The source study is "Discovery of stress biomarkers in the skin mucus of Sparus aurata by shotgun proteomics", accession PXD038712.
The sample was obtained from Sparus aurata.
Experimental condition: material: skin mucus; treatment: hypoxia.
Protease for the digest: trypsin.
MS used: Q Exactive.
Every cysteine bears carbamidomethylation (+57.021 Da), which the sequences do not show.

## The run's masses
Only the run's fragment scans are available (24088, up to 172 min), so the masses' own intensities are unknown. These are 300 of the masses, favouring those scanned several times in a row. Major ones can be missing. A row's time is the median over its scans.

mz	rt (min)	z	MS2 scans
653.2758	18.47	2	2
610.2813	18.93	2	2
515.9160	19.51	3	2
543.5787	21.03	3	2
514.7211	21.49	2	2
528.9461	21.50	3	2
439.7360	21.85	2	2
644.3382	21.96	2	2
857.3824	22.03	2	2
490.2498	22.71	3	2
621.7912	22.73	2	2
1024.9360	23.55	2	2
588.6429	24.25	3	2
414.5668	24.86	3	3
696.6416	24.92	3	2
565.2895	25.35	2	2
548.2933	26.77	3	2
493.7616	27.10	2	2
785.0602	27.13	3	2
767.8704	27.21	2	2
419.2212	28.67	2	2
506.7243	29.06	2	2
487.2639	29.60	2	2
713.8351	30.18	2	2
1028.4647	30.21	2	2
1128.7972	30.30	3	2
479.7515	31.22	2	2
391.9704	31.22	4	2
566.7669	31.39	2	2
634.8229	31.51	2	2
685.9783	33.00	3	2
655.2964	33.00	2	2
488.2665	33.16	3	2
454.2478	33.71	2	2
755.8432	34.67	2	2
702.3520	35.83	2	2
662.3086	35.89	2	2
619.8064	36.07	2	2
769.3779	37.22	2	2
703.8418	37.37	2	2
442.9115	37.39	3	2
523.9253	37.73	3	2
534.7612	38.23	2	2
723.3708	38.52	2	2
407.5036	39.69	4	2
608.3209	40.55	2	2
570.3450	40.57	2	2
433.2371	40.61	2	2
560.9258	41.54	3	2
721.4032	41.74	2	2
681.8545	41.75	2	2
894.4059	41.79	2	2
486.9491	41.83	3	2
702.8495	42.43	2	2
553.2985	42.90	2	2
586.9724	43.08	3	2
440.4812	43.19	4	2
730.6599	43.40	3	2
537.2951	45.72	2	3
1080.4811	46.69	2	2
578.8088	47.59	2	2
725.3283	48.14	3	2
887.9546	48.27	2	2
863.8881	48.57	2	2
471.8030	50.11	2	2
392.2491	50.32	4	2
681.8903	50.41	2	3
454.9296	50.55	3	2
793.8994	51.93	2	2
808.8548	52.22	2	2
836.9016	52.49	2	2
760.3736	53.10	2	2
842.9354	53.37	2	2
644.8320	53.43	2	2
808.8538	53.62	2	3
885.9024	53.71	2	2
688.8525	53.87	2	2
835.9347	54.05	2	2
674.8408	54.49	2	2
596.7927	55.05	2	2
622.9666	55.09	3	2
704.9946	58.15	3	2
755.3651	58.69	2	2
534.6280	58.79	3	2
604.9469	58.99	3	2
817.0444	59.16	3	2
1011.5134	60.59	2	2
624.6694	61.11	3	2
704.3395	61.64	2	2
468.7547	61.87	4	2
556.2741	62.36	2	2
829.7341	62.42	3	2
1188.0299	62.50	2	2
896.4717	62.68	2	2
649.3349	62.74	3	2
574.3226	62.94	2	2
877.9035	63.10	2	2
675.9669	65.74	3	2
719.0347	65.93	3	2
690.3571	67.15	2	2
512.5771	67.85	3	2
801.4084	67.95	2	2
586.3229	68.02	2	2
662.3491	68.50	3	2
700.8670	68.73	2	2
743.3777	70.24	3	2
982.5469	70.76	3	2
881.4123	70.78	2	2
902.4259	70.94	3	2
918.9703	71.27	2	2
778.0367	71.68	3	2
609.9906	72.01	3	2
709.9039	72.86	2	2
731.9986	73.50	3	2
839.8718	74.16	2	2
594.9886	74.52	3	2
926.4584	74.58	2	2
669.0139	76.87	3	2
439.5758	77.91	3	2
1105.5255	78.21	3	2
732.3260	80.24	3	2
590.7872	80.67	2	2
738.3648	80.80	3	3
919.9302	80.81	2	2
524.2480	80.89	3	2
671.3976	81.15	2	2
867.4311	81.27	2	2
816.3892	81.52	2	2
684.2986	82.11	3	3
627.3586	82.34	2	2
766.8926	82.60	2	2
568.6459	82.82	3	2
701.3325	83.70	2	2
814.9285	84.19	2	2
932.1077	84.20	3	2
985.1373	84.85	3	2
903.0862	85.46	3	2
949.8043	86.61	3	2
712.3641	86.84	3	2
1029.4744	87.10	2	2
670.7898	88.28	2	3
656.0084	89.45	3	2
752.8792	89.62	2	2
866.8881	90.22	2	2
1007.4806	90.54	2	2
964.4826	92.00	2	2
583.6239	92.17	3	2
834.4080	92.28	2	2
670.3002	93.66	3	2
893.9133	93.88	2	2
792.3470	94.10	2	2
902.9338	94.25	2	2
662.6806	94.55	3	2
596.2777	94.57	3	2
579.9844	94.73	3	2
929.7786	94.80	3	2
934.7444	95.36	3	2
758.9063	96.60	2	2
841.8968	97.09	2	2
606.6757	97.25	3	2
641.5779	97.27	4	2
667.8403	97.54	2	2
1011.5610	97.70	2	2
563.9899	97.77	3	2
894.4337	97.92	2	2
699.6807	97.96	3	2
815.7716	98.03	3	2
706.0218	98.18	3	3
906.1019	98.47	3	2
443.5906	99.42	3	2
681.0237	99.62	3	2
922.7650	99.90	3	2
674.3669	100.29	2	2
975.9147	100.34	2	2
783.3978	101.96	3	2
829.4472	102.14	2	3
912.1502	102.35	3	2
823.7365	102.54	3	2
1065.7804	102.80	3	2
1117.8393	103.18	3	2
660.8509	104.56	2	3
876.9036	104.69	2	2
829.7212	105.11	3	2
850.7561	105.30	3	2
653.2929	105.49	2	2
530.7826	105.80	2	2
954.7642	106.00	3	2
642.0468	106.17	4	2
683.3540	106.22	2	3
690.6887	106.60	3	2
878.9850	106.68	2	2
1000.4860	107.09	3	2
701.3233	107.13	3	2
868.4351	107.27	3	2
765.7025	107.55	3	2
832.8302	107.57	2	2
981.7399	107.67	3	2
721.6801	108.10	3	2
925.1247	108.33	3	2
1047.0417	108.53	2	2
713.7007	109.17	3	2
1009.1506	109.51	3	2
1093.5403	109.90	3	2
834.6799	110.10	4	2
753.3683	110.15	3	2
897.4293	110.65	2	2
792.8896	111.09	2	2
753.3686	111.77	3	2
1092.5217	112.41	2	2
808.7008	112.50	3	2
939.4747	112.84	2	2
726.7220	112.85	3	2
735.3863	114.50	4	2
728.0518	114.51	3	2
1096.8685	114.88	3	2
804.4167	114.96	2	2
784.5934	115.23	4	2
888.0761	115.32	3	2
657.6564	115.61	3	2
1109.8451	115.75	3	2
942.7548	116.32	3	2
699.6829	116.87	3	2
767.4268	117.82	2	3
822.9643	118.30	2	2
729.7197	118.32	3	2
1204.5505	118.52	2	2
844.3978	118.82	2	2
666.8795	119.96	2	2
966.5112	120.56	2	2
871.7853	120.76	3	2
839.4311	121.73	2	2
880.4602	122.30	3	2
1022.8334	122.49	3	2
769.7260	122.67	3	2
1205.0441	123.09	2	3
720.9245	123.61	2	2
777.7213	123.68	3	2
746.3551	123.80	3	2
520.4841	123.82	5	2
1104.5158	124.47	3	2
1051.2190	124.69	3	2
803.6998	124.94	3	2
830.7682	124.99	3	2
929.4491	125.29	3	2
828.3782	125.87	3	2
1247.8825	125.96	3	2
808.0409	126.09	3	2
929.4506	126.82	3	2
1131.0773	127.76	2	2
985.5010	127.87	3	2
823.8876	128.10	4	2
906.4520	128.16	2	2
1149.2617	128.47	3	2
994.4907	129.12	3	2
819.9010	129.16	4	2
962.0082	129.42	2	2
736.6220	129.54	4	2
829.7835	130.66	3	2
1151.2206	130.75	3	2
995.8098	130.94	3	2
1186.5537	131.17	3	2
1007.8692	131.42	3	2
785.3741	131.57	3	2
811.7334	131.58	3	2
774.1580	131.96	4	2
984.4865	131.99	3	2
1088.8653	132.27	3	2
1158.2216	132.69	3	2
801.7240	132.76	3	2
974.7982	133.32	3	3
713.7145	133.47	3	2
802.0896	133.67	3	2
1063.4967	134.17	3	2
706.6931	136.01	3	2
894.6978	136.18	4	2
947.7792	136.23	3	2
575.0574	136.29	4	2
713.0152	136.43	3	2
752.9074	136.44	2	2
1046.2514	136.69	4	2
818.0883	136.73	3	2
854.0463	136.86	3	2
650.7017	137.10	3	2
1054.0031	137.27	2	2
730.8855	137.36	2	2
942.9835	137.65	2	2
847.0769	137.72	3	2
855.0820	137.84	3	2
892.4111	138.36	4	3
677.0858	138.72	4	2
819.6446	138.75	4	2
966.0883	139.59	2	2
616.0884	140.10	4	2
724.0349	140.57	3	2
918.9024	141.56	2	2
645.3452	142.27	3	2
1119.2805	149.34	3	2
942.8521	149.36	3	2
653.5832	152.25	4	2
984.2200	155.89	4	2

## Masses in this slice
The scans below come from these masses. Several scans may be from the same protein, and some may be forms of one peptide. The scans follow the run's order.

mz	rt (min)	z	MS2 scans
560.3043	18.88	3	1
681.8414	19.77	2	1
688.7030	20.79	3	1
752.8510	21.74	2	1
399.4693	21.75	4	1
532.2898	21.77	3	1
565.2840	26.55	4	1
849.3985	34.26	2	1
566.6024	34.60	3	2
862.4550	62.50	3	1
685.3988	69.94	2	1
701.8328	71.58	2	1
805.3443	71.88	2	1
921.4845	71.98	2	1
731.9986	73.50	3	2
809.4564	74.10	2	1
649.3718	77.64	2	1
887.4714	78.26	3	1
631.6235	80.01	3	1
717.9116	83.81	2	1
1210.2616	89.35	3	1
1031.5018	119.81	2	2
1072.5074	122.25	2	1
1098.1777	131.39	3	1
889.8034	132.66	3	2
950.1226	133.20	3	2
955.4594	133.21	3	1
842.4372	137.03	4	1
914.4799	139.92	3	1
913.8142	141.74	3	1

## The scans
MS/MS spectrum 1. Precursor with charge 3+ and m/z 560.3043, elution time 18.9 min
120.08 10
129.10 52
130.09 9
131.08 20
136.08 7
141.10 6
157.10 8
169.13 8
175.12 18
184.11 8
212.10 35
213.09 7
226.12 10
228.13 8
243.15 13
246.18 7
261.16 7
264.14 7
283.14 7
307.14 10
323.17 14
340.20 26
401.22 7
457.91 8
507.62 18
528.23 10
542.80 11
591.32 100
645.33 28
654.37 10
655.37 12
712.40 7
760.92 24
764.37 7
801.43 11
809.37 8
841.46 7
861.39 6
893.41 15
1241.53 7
Assignments:
175.12,y1 +R
801.43,y7
401.22,y7^2+
542.80,y10^2+ +SPV
591.32,y11^2+ +P
655.37,y12^2+ +K
712.40,y13^2+ +N
760.92,y14^2+ +P
507.62,y14^3+
131.08,a2
228.13,a3
340.20,int. PNK
Leading candidate: SAPNKPSPVPTNTGRR
Conf.: 90%
From: Oxysterol-binding protein (LOC115575913, A0A671TYZ2)

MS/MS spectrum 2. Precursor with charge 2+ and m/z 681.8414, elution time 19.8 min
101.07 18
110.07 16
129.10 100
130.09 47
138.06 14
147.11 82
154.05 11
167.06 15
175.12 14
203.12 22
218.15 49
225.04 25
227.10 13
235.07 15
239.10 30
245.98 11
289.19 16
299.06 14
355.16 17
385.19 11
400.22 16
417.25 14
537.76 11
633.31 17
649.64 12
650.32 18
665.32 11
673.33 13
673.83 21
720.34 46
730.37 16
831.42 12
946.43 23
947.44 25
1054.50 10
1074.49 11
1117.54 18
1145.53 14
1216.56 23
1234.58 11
Assignments:
147.11,y1 +K
218.15,y2 +A
289.19,y3 +A
417.25,y4 +Q
730.37,y7 +SPE
831.42,y8 +T
385.19,b3 +NNR
633.31,b5 +FT
720.34,b6 +S
946.43,b8 +PE
1074.49,b9 +Q
537.76,b9^2+
1145.53,b10 +A
1216.56,b11 +A
129.10,y1-H2O
130.09,y1-NH3
400.22,y4-NH3
1117.54,a10
673.33,prec-NH3^2+
227.10,int. PE
355.16,int. PEQ
101.07,Q immonium
673.83,prec-NH3^2+ iso1
947.44,b8 iso1
Leading candidate: NNRFTSPEQAAK
Conf.: 99%
From: Heterogeneous nuclear ribonucleoprotein L (HNRNPL, A0A671URG9)

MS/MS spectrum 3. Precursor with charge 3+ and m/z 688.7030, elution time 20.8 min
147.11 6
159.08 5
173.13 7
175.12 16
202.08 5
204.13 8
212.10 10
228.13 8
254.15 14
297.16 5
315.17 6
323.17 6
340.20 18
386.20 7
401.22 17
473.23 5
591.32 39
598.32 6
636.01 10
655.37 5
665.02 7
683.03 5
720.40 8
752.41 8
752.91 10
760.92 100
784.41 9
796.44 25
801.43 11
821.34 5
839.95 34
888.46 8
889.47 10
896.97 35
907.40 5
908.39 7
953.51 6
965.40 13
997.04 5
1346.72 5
Against scan 1, the neutral mass is about 385.20 Da heavier. Recurring here: scan 1's y1, y7, y7^2+, y11^2+, y12^2+ and y14^2+. Moved by the same mass, divided by the ion's charge: that scan's y14^3+ to 636.01 (y18^3+ here).
Assignments:
175.12,y1 +R
801.43,y7
401.22,y7^2+
591.32,y11^2+
655.37,y12^2+ +K
760.92,y14^2+ +PN
796.44,y15^2+ +A
839.95,y16^2+ +S
896.97,y17^2+ +N
598.32,y17^3+
953.51,y18^2+ +L
636.01,y18^3+
997.04,y19^2+ +S
665.02,y19^3+
159.08,b2 +AS
386.20,b4 +LN
473.23,b5 +S
784.41,y7-NH3
752.41,y14-NH3^2+
888.46,y17-NH3^2+
254.15,b3-H2O
683.03,prec-NH3^3+
202.08,int. NS
212.10,int. PN
228.13,int. LN
297.16,int. SLN-H2O
315.17,int. SLN
340.20,int. PNK
752.91,y14-NH3^2+ iso1
Leading candidate: ASLNSAPNKPSPVPTNTGRR
Conf.: 99%
From: Oxysterol-binding protein (LOC115575913, A0A671TYZ2)

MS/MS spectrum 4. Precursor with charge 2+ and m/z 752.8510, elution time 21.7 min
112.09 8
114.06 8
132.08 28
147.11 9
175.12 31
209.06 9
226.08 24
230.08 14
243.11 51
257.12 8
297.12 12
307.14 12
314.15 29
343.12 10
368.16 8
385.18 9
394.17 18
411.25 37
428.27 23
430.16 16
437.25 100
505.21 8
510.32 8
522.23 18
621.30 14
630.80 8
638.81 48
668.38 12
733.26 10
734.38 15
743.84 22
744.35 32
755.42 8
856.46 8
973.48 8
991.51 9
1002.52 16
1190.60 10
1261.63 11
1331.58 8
Assignments:
175.12,y1 +R
428.27,y3 +PR
437.25,y8^2+
638.81,y12^2+
114.06,b1 +[Acetyl]-A
343.12,b3 +DN
430.16,b4 +S
733.26,b7 +SDT
411.25,y3-NH3
510.32,y4-NH3
668.38,y6-NH3
755.42,y7-NH3
856.46,y8-NH3
743.84,prec-H2O^2+
744.35,prec-NH3^2+
230.08,int. DN
112.09,R-NH3 immonium
Leading candidate: [Acetyl]-ADNSSDTSSAVPRR
Conf.: 99%
From: Potassium channel tetramerization domain containing 5 (KCTD5, A0A671W5T2)
Apparently also in the isolation window: NQAAQQQLVQSCK/2 at m/z 751.87, with y1 147.11, b2 243.11, y2 307.14, b3 314.15, b4 385.18, y3 394.17, y4 522.23, y5 621.30, y6 734.38

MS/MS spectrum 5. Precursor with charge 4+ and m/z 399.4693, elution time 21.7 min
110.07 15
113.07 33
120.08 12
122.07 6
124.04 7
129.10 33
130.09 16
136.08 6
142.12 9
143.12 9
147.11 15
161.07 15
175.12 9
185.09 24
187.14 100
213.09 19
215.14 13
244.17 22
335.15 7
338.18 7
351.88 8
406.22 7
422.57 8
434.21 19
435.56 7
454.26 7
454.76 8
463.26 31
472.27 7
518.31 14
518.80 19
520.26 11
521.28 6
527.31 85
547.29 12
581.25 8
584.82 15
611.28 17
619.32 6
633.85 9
Assignments:
147.11,y1 +K
527.31,y9^2+
351.88,y9^3+
584.82,y10^2+ +D
422.57,y11^3+ +P
215.14,b2 +TL
129.10,y1-H2O
130.09,y1-NH3
518.31,y9-H2O^2+
518.80,y9-NH3^2+
187.14,a2
185.09,int. DP-CO
213.09,int. DP
Leading candidate: TLDPDPTVRRPAEK
Conf.: 90%
From: Exportin-2 (CSE1L, A0A671U0K0)

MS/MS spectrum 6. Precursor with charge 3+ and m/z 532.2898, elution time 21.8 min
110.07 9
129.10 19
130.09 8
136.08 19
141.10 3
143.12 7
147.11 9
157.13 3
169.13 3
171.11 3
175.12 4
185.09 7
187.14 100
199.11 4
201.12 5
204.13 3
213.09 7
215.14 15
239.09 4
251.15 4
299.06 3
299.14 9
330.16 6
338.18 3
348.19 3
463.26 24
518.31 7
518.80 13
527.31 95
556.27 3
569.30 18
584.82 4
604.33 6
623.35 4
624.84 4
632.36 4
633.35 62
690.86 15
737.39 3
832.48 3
Same neutral mass as scan 5, in a different charge state and at about the same time. The peaks in common include scan 5's b2, y1, y9^2+ and y10^2+.
Assignments:
147.11,y1 +K
527.31,y9^2+
584.82,y10^2+ +D
633.35,y11^2+ +P
690.86,y12^2+ +D
215.14,b2 +TL
330.16,b3 +D
624.84,b11^2+
129.10,y1-H2O
130.09,y1-NH3
518.31,y9-H2O^2+
518.80,y9-NH3^2+
187.14,a2
171.11,int. PT-CO
185.09,int. DP-CO
199.11,int. PT
201.12,int. TV
213.09,int. DP
Leading candidate: TLDPDPTVRRPAEK
Conf.: 90%
From: Exportin-2 (CSE1L, A0A671U0K0)

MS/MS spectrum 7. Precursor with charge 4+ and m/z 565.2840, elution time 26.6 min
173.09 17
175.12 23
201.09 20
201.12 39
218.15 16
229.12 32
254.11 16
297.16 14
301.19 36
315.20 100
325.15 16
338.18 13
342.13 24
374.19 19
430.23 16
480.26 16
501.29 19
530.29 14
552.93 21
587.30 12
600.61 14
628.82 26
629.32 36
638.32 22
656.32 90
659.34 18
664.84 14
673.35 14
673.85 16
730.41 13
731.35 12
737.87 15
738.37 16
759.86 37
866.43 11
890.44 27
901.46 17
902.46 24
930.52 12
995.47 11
Assignments:
218.15,y2 +AK
315.20,y3 +P
430.23,y4 +D
656.32,y6 +PE
480.26,b4
587.30,b10^2+
673.35,b12^2+ +TA
737.87,b13^2+ +E
201.12,y2-NH3
628.82,b11-H2O^2+
173.09,int. TA
201.09,int. AE
229.12,int. VE
342.13,int. PED
629.32,b11-H2O^2+ iso1
673.85,b12^2+ iso1
738.37,b13^2+ iso1
Leading candidate: LTQHPRPDVETAEQPEDPAK
Conf.: 90%
From: Putative zinc finger protein 66 (znf576.2, A0A671XIS4)

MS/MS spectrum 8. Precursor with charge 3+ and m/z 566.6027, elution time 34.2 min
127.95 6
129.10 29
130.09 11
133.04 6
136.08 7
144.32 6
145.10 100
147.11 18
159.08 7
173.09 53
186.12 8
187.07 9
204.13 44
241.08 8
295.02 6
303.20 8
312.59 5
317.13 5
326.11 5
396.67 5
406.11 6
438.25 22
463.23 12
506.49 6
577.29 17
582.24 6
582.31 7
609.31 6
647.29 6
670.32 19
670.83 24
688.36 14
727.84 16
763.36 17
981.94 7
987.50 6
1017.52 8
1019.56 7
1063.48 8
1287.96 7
Assignments:
147.11,y1 +K
204.13,y2 +G
303.20,y3 +V
463.23,y4 +C
577.29,y10^2+
670.32,y12^2+ +AD
727.84,y13^2+ +D
763.36,y14^2+ +A
173.09,b2 +TA
129.10,y1-H2O
130.09,y1-NH3
186.12,y2-H2O
145.10,a2
159.08,int. AD-CO
187.07,int. AD
317.13,int. CVG
133.04,C(cam) immonium
136.08,Y immonium
670.83,y12^2+ iso1
Leading candidate: TAADADGNRYSICVGK
Conf.: 99%
From: Profilin (LOC115578193, A0A671WUP5)

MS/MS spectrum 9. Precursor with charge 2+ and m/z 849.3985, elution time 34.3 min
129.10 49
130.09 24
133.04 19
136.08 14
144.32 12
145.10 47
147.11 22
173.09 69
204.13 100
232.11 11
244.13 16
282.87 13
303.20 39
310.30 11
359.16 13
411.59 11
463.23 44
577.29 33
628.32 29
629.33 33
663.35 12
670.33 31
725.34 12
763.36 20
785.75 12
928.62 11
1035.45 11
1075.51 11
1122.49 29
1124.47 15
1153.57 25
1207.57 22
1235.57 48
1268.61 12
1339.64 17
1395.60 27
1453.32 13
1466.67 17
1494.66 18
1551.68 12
Same neutral mass as scan 8, in a different charge state and at about the same time. Shared peaks include that scan's b2, y1, y2, y3, y4, y10^2+, y12^2+ and y14^2+.
Assignments:
147.11,y1 +K
204.13,y2 +G
303.20,y3 +V
463.23,y4 +C
663.35,y6 +SI
1153.57,y10
577.29,y10^2+
1268.61,y11 +D
1339.64,y12 +A
670.33,y12^2+
763.36,y14^2+ +AD
173.09,b2 +TA
244.13,b3 +A
359.16,b4 +D
1035.45,b10
1122.49,b11 +S
1235.57,b12 +I
1395.60,b13 +C
1494.66,b14 +V
1551.68,b15 +G
129.10,y1-H2O
130.09,y1-NH3
145.10,a2
1207.57,a12
1466.67,a14
133.04,C(cam) immonium
136.08,Y immonium
Leading candidate: TAADADGNRYSICVGK
Conf.: 99%
From: Profilin (LOC115578193, A0A671WUP5)

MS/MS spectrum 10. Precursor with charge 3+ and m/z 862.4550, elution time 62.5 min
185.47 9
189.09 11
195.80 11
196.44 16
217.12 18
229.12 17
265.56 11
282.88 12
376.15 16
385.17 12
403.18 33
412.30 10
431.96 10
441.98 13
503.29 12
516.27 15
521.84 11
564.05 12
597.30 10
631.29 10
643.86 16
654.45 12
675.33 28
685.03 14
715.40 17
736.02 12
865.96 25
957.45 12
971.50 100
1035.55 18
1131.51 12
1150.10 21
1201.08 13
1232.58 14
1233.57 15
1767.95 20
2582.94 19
Assignments:
643.86,y12^2+
1035.55,y19^2+
189.09,b2 +ST
403.18,b4 +VD
516.27,b5 +L
971.50,b18^2+
385.17,b4-H2O
Leading candidate: STVDLKPDTQVDRLNTASVSPSVR
Conf.: 60%
Alternatives: none of these, probability 40%
From: Proteoglycan 4-like (LOC115566136, A0A671XEP0), if the peptide is right

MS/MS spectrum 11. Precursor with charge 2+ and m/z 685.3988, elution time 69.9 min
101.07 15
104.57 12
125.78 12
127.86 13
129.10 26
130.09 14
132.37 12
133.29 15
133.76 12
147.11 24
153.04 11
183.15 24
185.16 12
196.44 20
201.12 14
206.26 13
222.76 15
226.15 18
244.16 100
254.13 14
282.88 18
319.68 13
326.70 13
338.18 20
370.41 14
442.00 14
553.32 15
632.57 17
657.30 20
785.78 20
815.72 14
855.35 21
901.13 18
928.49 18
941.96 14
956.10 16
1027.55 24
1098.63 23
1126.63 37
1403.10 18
Assignments:
147.11,y1 +K
244.16,y2 +P
928.49,b8
1027.55,b9 +V
1126.63,b10 +V
129.10,y1-H2O
130.09,y1-NH3
226.15,y2-H2O
185.16,a2
1098.63,a10
Leading candidate: IVMELRADVVPK
Conf.: 90%
From: Peptidyl-prolyl cis-trans isomerase (LOC115592637, A0A671YJV0)

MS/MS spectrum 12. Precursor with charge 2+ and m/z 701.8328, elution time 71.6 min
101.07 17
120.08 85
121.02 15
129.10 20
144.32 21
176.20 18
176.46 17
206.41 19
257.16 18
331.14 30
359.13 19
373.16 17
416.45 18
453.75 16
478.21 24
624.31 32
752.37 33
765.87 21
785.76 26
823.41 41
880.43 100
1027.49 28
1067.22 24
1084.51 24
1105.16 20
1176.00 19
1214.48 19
Assignments:
624.31,y6
752.37,y7 +Q
823.41,y8 +A
880.43,y9 +G
1027.49,y10 +F
1084.51,y11 +G
359.13,b4-NH3
101.07,Q immonium
120.08,F immonium
Leading candidate: FGNGFGAQAFGSSR
Conf.: 90%
From: TAR DNA-binding protein 43 (TARDBP, A0A671WC67)

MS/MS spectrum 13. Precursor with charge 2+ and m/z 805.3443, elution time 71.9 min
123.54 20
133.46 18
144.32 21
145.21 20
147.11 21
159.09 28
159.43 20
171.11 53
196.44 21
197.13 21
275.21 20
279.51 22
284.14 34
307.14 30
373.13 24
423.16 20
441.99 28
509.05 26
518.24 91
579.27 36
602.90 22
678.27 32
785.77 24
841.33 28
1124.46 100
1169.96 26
Assignments:
147.11,y1 +K
307.14,y2 +C
518.24,y4 +PN
678.27,y5 +C
841.33,y6 +Y
1124.46,y8 +PW
171.11,b2 +LG
284.14,int. PW
373.13,int. GAED
159.09,W immonium
Leading candidate: LGAEDPWYCPNCK
Conf.: 99%
From: Ubiquitin carboxyl-terminal hydrolase 15 (USP15, A0A671TSP2)

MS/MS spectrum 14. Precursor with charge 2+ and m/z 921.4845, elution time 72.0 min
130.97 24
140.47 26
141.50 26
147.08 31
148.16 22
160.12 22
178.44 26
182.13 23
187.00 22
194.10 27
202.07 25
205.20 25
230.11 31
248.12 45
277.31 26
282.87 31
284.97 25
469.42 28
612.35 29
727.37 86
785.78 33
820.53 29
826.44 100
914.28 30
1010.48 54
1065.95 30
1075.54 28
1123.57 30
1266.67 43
Assignments:
147.08,y1 +Q
248.12,y2 +T
612.35,b6
727.37,b7 +D
826.44,b8 +V
1266.67,b12
230.11,y2-H2O
Leading candidate: VALRGDDVPLTEQTVTQ
Conf.: 90%
From: Coatomer subunit zeta (COPZ1, A0A671X9N0)

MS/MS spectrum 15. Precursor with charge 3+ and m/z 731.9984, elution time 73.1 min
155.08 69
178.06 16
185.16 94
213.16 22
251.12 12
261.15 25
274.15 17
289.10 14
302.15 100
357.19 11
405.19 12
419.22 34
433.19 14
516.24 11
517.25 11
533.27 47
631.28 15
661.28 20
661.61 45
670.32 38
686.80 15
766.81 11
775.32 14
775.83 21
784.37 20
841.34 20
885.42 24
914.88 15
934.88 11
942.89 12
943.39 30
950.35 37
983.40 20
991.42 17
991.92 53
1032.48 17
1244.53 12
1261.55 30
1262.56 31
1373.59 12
Assignments:
261.15,y3 +GGK
419.22,y5 +GT
533.27,y6 +N
670.32,y7 +H
784.37,y8 +N
885.42,y9 +T
1032.48,y10 +F
1261.55,y13 +GGD
631.28,y13^2+
775.32,y15^2+ +CQ
942.89,y18^2+ +GFM
991.42,y19^2+ +P
661.28,y19^3+
213.16,b2 +VI
516.24,y6-NH3
1244.53,y13-NH3
686.80,y14-NH3^2+
766.81,y15-NH3^2+
185.16,a2
155.08,int. PG
289.10,int. CQ
302.15,int. PGF
433.19,int. PGFM
661.61,y19^3+ iso1
775.83,y15^2+ iso1
1262.56,y13 iso1
Leading candidate: VIPGFMCQGGDFTNHNGTGGK
Conf.: 99%
From: Peptidyl-prolyl cis-trans isomerase (LOC115592637, A0A671YJV0)

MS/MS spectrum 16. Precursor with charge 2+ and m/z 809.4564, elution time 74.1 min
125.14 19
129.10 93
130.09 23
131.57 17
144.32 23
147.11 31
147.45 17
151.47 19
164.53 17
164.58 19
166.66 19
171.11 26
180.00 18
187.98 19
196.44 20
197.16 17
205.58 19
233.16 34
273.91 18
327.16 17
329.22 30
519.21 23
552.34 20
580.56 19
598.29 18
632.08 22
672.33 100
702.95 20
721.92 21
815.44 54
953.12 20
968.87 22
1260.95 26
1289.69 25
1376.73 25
Assignments:
147.11,y1 +K
815.44,y8
1289.69,y12
1376.73,y13 +S
329.22,b3 +KLS
129.10,y1-H2O
130.09,y1-NH3
Leading candidate: KLSPITYPQGLAMAK
Conf.: 90%
From: small monomeric GTPase (RAC1, A0A671XWJ7)

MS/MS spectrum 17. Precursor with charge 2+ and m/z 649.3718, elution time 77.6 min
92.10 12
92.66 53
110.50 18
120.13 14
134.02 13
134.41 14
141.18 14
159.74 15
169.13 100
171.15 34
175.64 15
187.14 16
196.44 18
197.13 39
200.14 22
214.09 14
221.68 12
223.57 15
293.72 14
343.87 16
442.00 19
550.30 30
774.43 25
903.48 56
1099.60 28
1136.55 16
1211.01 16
Assignments:
774.43,y7
903.48,y8 +E
1099.60,y10 +PV
550.30,y10^2+
171.15,a2
Leading candidate: VVPVEQAVSELK
Conf.: 90%
From: Tripartite motif containing 35-12 (A0A671WMY2)

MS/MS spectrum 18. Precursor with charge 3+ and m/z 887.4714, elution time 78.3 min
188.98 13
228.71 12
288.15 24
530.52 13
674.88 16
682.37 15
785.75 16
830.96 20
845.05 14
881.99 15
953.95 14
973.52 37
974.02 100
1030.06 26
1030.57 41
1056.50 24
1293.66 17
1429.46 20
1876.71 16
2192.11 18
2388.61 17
Assignments:
682.37,y13^2+
830.96,y16^2+ +PVT
973.52,y19^2+ +PST
1030.06,y20^2+ +L
1030.57,y20^2+ iso1
Leading candidate: LTTNGDLPSTPVTNLEGASRPVPAPR
Conf.: 60%
Alternatives: none of these, probability 40%
From: MICAL-like 1a (micall1a, A0A671XRK6), if the peptide is right

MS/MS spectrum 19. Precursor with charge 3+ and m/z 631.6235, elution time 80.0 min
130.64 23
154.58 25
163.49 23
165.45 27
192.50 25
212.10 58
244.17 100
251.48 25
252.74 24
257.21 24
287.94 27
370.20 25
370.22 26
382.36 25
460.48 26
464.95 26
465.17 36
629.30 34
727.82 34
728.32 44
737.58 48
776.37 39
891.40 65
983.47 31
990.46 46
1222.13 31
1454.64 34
Assignments:
629.30,y5
776.37,y6 +F
891.40,y7 +D
990.46,y8 +V
1454.64,y12
727.82,y12^2+
212.10,b2 +PN
465.17,int. PDDH
728.32,y12^2+ iso1
Leading candidate: PNVQPDDHVDFYGFSR
Conf.: 90%
From: Oxysterol-binding protein (LOC115575913, A0A671TYZ2)

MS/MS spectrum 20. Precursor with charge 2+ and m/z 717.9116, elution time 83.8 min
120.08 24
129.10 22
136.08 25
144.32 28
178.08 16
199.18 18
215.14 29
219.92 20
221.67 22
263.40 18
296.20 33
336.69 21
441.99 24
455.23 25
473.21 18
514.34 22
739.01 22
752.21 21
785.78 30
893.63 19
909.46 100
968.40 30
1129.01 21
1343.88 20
Assignments:
909.46,y8
455.23,y8^2+
215.14,b2 +LT
296.20,b3-H2O
Leading candidate: LTVLVPPSPPVCR
Conf.: 60%
Alternatives: none of these, probability 40%
From: Junctional adhesion molecule A (f11r.1, A0A671YGY1), if the peptide is right

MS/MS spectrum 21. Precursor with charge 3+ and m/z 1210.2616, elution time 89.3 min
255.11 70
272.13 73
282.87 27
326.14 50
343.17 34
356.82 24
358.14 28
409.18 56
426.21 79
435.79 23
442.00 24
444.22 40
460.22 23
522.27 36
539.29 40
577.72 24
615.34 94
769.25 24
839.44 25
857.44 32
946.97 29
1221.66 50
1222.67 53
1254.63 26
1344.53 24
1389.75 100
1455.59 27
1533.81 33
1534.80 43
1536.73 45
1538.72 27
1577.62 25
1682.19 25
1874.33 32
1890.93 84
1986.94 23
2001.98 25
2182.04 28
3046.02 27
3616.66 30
Assignments:
615.34,y6
839.44,y8 +SH
1221.66,y12
1389.75,y14 +PA
1533.81,y16 +GS
1890.93,y19 +PEM
2182.04,y21 +YQ
1536.73,y30^2+
272.13,b2 +NR[Deamidated]
343.17,b3 +A
444.22,b4 +T
2001.98,y20-NH3
255.11,b2-NH3
326.14,b3-NH3
426.21,b4-H2O
539.29,b5-H2O
358.14,int. PEM
460.22,int. PQYA
1534.80,y16 iso1
Leading candidate: NR[Deamidated]ATLPQYASSASVYQPEMGSPAPAITSHPGVTNK
Conf.: 90%
From: Oxysterol-binding protein (LOC115575913, A0A671TYZ2)

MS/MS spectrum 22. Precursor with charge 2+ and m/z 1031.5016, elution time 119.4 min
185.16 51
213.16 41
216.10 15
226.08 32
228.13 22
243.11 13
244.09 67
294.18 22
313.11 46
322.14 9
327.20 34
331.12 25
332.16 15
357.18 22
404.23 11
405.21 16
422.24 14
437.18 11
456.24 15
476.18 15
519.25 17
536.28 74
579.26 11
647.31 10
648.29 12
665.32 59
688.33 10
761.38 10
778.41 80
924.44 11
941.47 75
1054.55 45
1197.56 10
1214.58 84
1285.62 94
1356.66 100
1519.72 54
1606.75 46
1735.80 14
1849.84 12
Assignments:
294.18,y2 +FK
422.24,y3 +Q
536.28,y4 +N
665.32,y5 +E
778.41,y6 +L
941.47,y7 +Y
1054.55,y8 +L
1214.58,y9 +C
1285.62,y10 +A
1356.66,y11 +A
1519.72,y12 +Y
1606.75,y13 +S
1735.80,y14 +E
1849.84,y15 +N
213.16,b2 +VL
327.20,b3 +N
456.24,b4 +E
404.23,y3-H2O
405.21,y3-NH3
519.25,y4-NH3
647.31,y5-H2O
648.29,y5-NH3
761.38,y6-NH3
924.44,y7-NH3
1197.56,y9-NH3
688.33,b6-H2O
185.16,a2
216.10,int. NE-CO
226.08,int. NE-H2O
228.13,int. LN
243.11,int. NQ
244.09,int. NE
313.11,int. NES-H2O
322.14,int. SYA
331.12,int. NES
357.18,int. LNE
437.18,int. CLY
Leading candidate: VLNESYAACLYLENQFK
Conf.: 99%
From: a variant or close relative of Glutathione S-transferase rho (LOC115579343, A0A671U158)

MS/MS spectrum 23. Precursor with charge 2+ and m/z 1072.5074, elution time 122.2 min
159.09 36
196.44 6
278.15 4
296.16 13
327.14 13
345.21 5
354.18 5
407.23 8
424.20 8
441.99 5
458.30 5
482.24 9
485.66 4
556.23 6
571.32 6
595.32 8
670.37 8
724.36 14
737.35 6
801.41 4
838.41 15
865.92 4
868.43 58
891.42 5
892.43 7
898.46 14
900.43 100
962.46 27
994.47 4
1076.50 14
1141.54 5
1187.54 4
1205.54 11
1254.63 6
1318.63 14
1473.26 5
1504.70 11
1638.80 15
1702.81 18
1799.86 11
Assignments:
407.23,y3 +IM[Oxidation]K
962.46,y8
1076.50,y9 +N
1205.54,y10 +E
1318.63,y11 +L
1504.70,y12 +W
1702.81,y14 +PT
1799.86,y15 +P
900.43,y15^2+
801.41,y7-CH4SO
898.46,y8-CH4SO
1187.54,y10-H2O
1254.63,y11-CH4SO
1638.80,y14-CH4SO
868.43,y15-CH4SO^2+
891.42,y15-H2O^2+
327.14,b3-H2O
424.20,b4-H2O
278.15,int. PPT-H2O
296.16,int. PPT
482.24,int. WPPT
556.23,int. PR[Deamidated]GED
595.32,int. PPTWL
724.36,int. PPTWLE
159.09,W immonium
Leading candidate: ASWPPTWLENPR[Deamidated]GEDIM[Oxidation]K
Conf.: 40%
Alternatives: none of these, probability 60%
From: Glutathione S-transferase rho (LOC115579343, A0A671U158), if the peptide is right

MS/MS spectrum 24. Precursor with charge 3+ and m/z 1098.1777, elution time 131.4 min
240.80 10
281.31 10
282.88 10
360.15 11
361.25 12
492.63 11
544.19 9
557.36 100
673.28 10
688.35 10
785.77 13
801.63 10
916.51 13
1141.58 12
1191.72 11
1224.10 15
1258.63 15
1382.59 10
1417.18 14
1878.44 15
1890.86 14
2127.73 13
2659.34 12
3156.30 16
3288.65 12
Assignments:
361.25,y3 +TLK
557.36,y5 +PV
916.51,y8 +PFD
1141.58,y21^2+
1258.63,y23^2+ +AY
360.15,int. PFD
Leading candidate: AECTAEDAYTLTDGRCLFASGSPFDPVTLK
Conf.: 60%
Alternatives: none of these, probability 40%
From: Malic enzyme (ME2, A0A671UBY2), if the peptide is right

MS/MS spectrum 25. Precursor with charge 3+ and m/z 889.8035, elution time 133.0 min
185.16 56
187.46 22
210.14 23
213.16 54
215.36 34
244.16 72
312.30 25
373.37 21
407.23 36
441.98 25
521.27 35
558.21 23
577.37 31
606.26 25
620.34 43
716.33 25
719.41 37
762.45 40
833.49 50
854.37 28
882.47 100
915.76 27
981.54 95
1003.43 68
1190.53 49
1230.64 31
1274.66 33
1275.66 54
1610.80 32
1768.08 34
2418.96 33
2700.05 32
Assignments:
244.16,y2 +PK
407.23,y3 +Y
521.27,y4 +N
620.34,y5 +V
719.41,y6 +V
882.47,y7 +Y
981.54,y8 +V
213.16,b2 +LV
762.45,b7
833.49,b8 +A
1230.64,b12
185.16,a2
Leading candidate: LVEGILHAPENGWGNVVYVVNYPK
Conf.: 90%
From: TAR DNA-binding protein 43 (TARDBP, A0A671WC67)

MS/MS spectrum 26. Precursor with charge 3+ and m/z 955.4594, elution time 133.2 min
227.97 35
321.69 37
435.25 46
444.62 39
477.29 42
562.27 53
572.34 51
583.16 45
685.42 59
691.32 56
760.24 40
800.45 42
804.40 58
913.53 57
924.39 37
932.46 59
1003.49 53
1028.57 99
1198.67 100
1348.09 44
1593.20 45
Assignments:
562.27,y4
691.32,y5 +E
804.40,y6 +L
932.46,y7 +Q
1003.49,y8 +A
477.29,b9^2+
Leading candidate: SSILLDVKPWDDETDM[Oxidation]AQLEQCVR
Conf.: 85%
Alternatives: none of these, probability 15%
From: Eukaryotic translation elongation factor 1 delta a (guanine nucleotide exchange protein) (eef1da, A0A671VK19)

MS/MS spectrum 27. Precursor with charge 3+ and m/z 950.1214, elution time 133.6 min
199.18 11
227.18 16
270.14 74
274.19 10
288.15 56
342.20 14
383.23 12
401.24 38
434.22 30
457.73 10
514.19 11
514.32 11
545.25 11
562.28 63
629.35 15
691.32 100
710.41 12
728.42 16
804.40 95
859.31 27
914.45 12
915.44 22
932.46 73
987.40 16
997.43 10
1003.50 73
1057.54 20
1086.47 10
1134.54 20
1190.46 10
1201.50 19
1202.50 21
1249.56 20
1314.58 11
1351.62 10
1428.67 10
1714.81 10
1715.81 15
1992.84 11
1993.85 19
Relative to scan 26, the neutral mass is about 16.01 Da lighter. Recurring here: scan 26's y4, y5, y6, y7 and y8.
Assignments:
274.19,y2 +VR
434.22,y3 +C
562.28,y4 +Q
691.32,y5 +E
804.40,y6 +L
932.46,y7 +Q
1003.50,y8 +A
1134.54,y9 +M
1249.56,y10 +D
1992.84,y16
288.15,b3 +SSI
401.24,b4 +L
514.32,b5 +L
629.35,b6 +D
728.42,b7 +V
1714.81,b15
545.25,y4-NH3
914.45,y7-H2O
915.44,y7-NH3
457.73,y7-H2O^2+
270.14,b3-H2O
383.23,b4-H2O
710.41,b7-H2O
199.18,int. IL-CO
227.18,int. IL
342.20,int. LLD
514.19,int. PWDD
1715.81,b15 iso1
1993.85,y16 iso1
Leading candidate: SSILLDVKPWDDETDMAQLEQCVR
Conf.: 99%
From: Eukaryotic translation elongation factor 1 delta a (guanine nucleotide exchange protein) (eef1da, A0A671VK19)

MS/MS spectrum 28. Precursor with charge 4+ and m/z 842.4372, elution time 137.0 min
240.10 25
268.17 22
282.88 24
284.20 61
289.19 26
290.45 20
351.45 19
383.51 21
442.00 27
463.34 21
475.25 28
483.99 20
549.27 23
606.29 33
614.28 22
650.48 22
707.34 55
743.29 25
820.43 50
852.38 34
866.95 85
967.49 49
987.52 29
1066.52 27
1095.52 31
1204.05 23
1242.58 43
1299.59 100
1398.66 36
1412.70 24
Assignments:
987.52,y8
866.95,y15^2+
852.38,b9
1066.52,b11 +LT
Leading candidate: LGHSVDDGALTVVEQIPGLVEYSDQTQALRR
Conf.: 60%
Alternatives: none of these, probability 40%
From: Phospholipase B-like (PLBD1, A0A671V976), if the peptide is right

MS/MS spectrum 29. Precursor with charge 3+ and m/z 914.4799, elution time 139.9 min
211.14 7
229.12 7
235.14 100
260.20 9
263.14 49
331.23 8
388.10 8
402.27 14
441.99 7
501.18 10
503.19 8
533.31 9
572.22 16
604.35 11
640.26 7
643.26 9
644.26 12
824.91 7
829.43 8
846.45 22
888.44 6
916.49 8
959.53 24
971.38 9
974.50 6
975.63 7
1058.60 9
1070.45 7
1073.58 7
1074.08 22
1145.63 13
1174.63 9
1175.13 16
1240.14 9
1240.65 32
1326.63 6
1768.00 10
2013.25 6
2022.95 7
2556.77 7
Assignments:
260.20,y2 +IK
331.23,y3 +A
402.27,y4 +A
533.31,y5 +M
604.35,y6 +A
846.45,y8 +NQ
959.53,y9 +L
1058.60,y10 +V
1145.63,y11 +S
1073.58,y20^2+
1174.63,y22^2+ +TT
1240.14,y23^2+ +M
263.14,b2 +YV
829.43,y8-NH3
235.14,a2
1175.13,y22^2+ iso1
Leading candidate: YVMTTTTLERTEGLSVLNQAMAAIK
Conf.: 99%
From: Eukaryotic translation initiation factor 2 subunit 1 (EIF2S1, A0A671U9T7)

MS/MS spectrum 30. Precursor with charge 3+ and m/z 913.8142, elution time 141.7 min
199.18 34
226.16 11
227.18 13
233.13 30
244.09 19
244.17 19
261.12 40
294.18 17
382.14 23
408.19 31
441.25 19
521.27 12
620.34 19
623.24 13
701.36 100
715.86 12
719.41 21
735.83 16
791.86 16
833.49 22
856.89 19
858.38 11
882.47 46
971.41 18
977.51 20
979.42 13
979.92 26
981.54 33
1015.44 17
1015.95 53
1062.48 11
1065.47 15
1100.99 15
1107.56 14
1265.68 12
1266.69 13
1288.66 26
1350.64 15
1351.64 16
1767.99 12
Assignments:
244.17,y2 +PK
521.27,y4 +NY
620.34,y5 +V
719.41,y6 +V
882.47,y7 +Y
981.54,y8 +V
1265.68,y11 +GNL
227.18,b2 +LL
833.49,b8
1288.66,b12
226.16,y2-H2O
199.18,a2
1266.69,y11 iso1
Leading candidate: LLEGVLHAPENDWGNLVYVVNYPK
Conf.: 90%
From: a variant or close relative of TAR DNA-binding protein 43 (TARDBP, A0A671WC67)

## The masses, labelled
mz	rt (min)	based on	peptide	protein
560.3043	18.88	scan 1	SAPNKPSPVPTNTGRR	Oxysterol-binding protein (A0A671TYZ2)
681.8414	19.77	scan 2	NNRFTSPEQAAK	HNRNPL
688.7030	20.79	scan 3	ASLNSAPNKPSPVPTNTGRR	Oxysterol-binding protein (A0A671TYZ2)
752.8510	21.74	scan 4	[Acetyl]-ADNSSDTSSAVPRR	KCTD5
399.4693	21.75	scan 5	TLDPDPTVRRPAEK	CSE1L
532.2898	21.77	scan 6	TLDPDPTVRRPAEK	CSE1L
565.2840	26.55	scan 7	LTQHPRPDVETAEQPEDPAK	znf576.2
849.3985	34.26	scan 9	TAADADGNRYSICVGK	Profilin (A0A671WUP5)
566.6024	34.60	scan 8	TAADADGNRYSICVGK	Profilin (A0A671WUP5)
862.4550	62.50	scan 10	STVDLKPDTQVDRLNTASVSPSVR (uncertain)	Proteoglycan 4-like (A0A671XEP0), if the peptide is right
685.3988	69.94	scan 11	IVMELRADVVPK	Peptidyl-prolyl cis-trans isomerase (A0A671YJV0)
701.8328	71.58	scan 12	FGNGFGAQAFGSSR	TARDBP
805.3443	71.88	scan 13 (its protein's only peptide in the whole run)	LGAEDPWYCPNCK	USP15 (rests on one peptide)
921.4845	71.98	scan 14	VALRGDDVPLTEQTVTQ	COPZ1
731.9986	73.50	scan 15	VIPGFMCQGGDFTNHNGTGGK	Peptidyl-prolyl cis-trans isomerase (A0A671YJV0)
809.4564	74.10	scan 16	KLSPITYPQGLAMAK	RAC1
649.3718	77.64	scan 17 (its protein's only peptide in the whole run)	VVPVEQAVSELK	Tripartite motif containing 35-12 (A0A671WMY2) (rests on one peptide)
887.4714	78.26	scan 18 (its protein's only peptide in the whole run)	LTTNGDLPSTPVTNLEGASRPVPAPR (uncertain)	micall1a, if the peptide is right (rests on one peptide)
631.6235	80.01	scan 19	PNVQPDDHVDFYGFSR	Oxysterol-binding protein (A0A671TYZ2)
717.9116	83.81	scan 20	LTVLVPPSPPVCR (uncertain)	f11r.1, if the peptide is right
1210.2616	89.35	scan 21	NR[Deamidated]ATLPQYASSASVYQPEMGSPAPAITSHPGVTNK	Oxysterol-binding protein (A0A671TYZ2)
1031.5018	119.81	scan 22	VLNESYAACLYLENQFK	a variant or close relative of Glutathione S-transferase rho (A0A671U158)
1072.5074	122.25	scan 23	ASWPPTWLENPR[Deamidated]GEDIM[Oxidation]K (only a guess)	Glutathione S-transferase rho (A0A671U158), if the peptide is right
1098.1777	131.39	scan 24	AECTAEDAYTLTDGRCLFASGSPFDPVTLK (uncertain)	ME2, if the peptide is right
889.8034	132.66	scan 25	LVEGILHAPENGWGNVVYVVNYPK	TARDBP
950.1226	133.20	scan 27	SSILLDVKPWDDETDMAQLEQCVR	eef1da
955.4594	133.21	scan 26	SSILLDVKPWDDETDM[Oxidation]AQLEQCVR	eef1da
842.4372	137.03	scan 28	LGHSVDDGALTVVEQIPGLVEYSDQTQALRR (uncertain)	PLBD1, if the peptide is right
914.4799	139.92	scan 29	YVMTTTTLERTEGLSVLNQAMAAIK	EIF2S1
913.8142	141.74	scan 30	LLEGVLHAPENDWGNLVYVVNYPK	a variant or close relative of TARDBP

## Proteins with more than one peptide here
- Scans 1, 3, 19 and 21: 4 peptides of Oxysterol-binding protein (LOC115575913, A0A671TYZ2). These scans cover residues 213-247, 497-516 and 777-792 of its 896 residues.
- Scans 11 and 15: 2 peptides of Peptidyl-prolyl cis-trans isomerase (LOC115592637, A0A671YJV0). These scans cover residues 29-40 and 65-85 of its 173 residues.
- Scans 12, 25 and 30: 3 peptides of TAR DNA-binding protein 43 (TARDBP, A0A671WC67) or of its close relatives.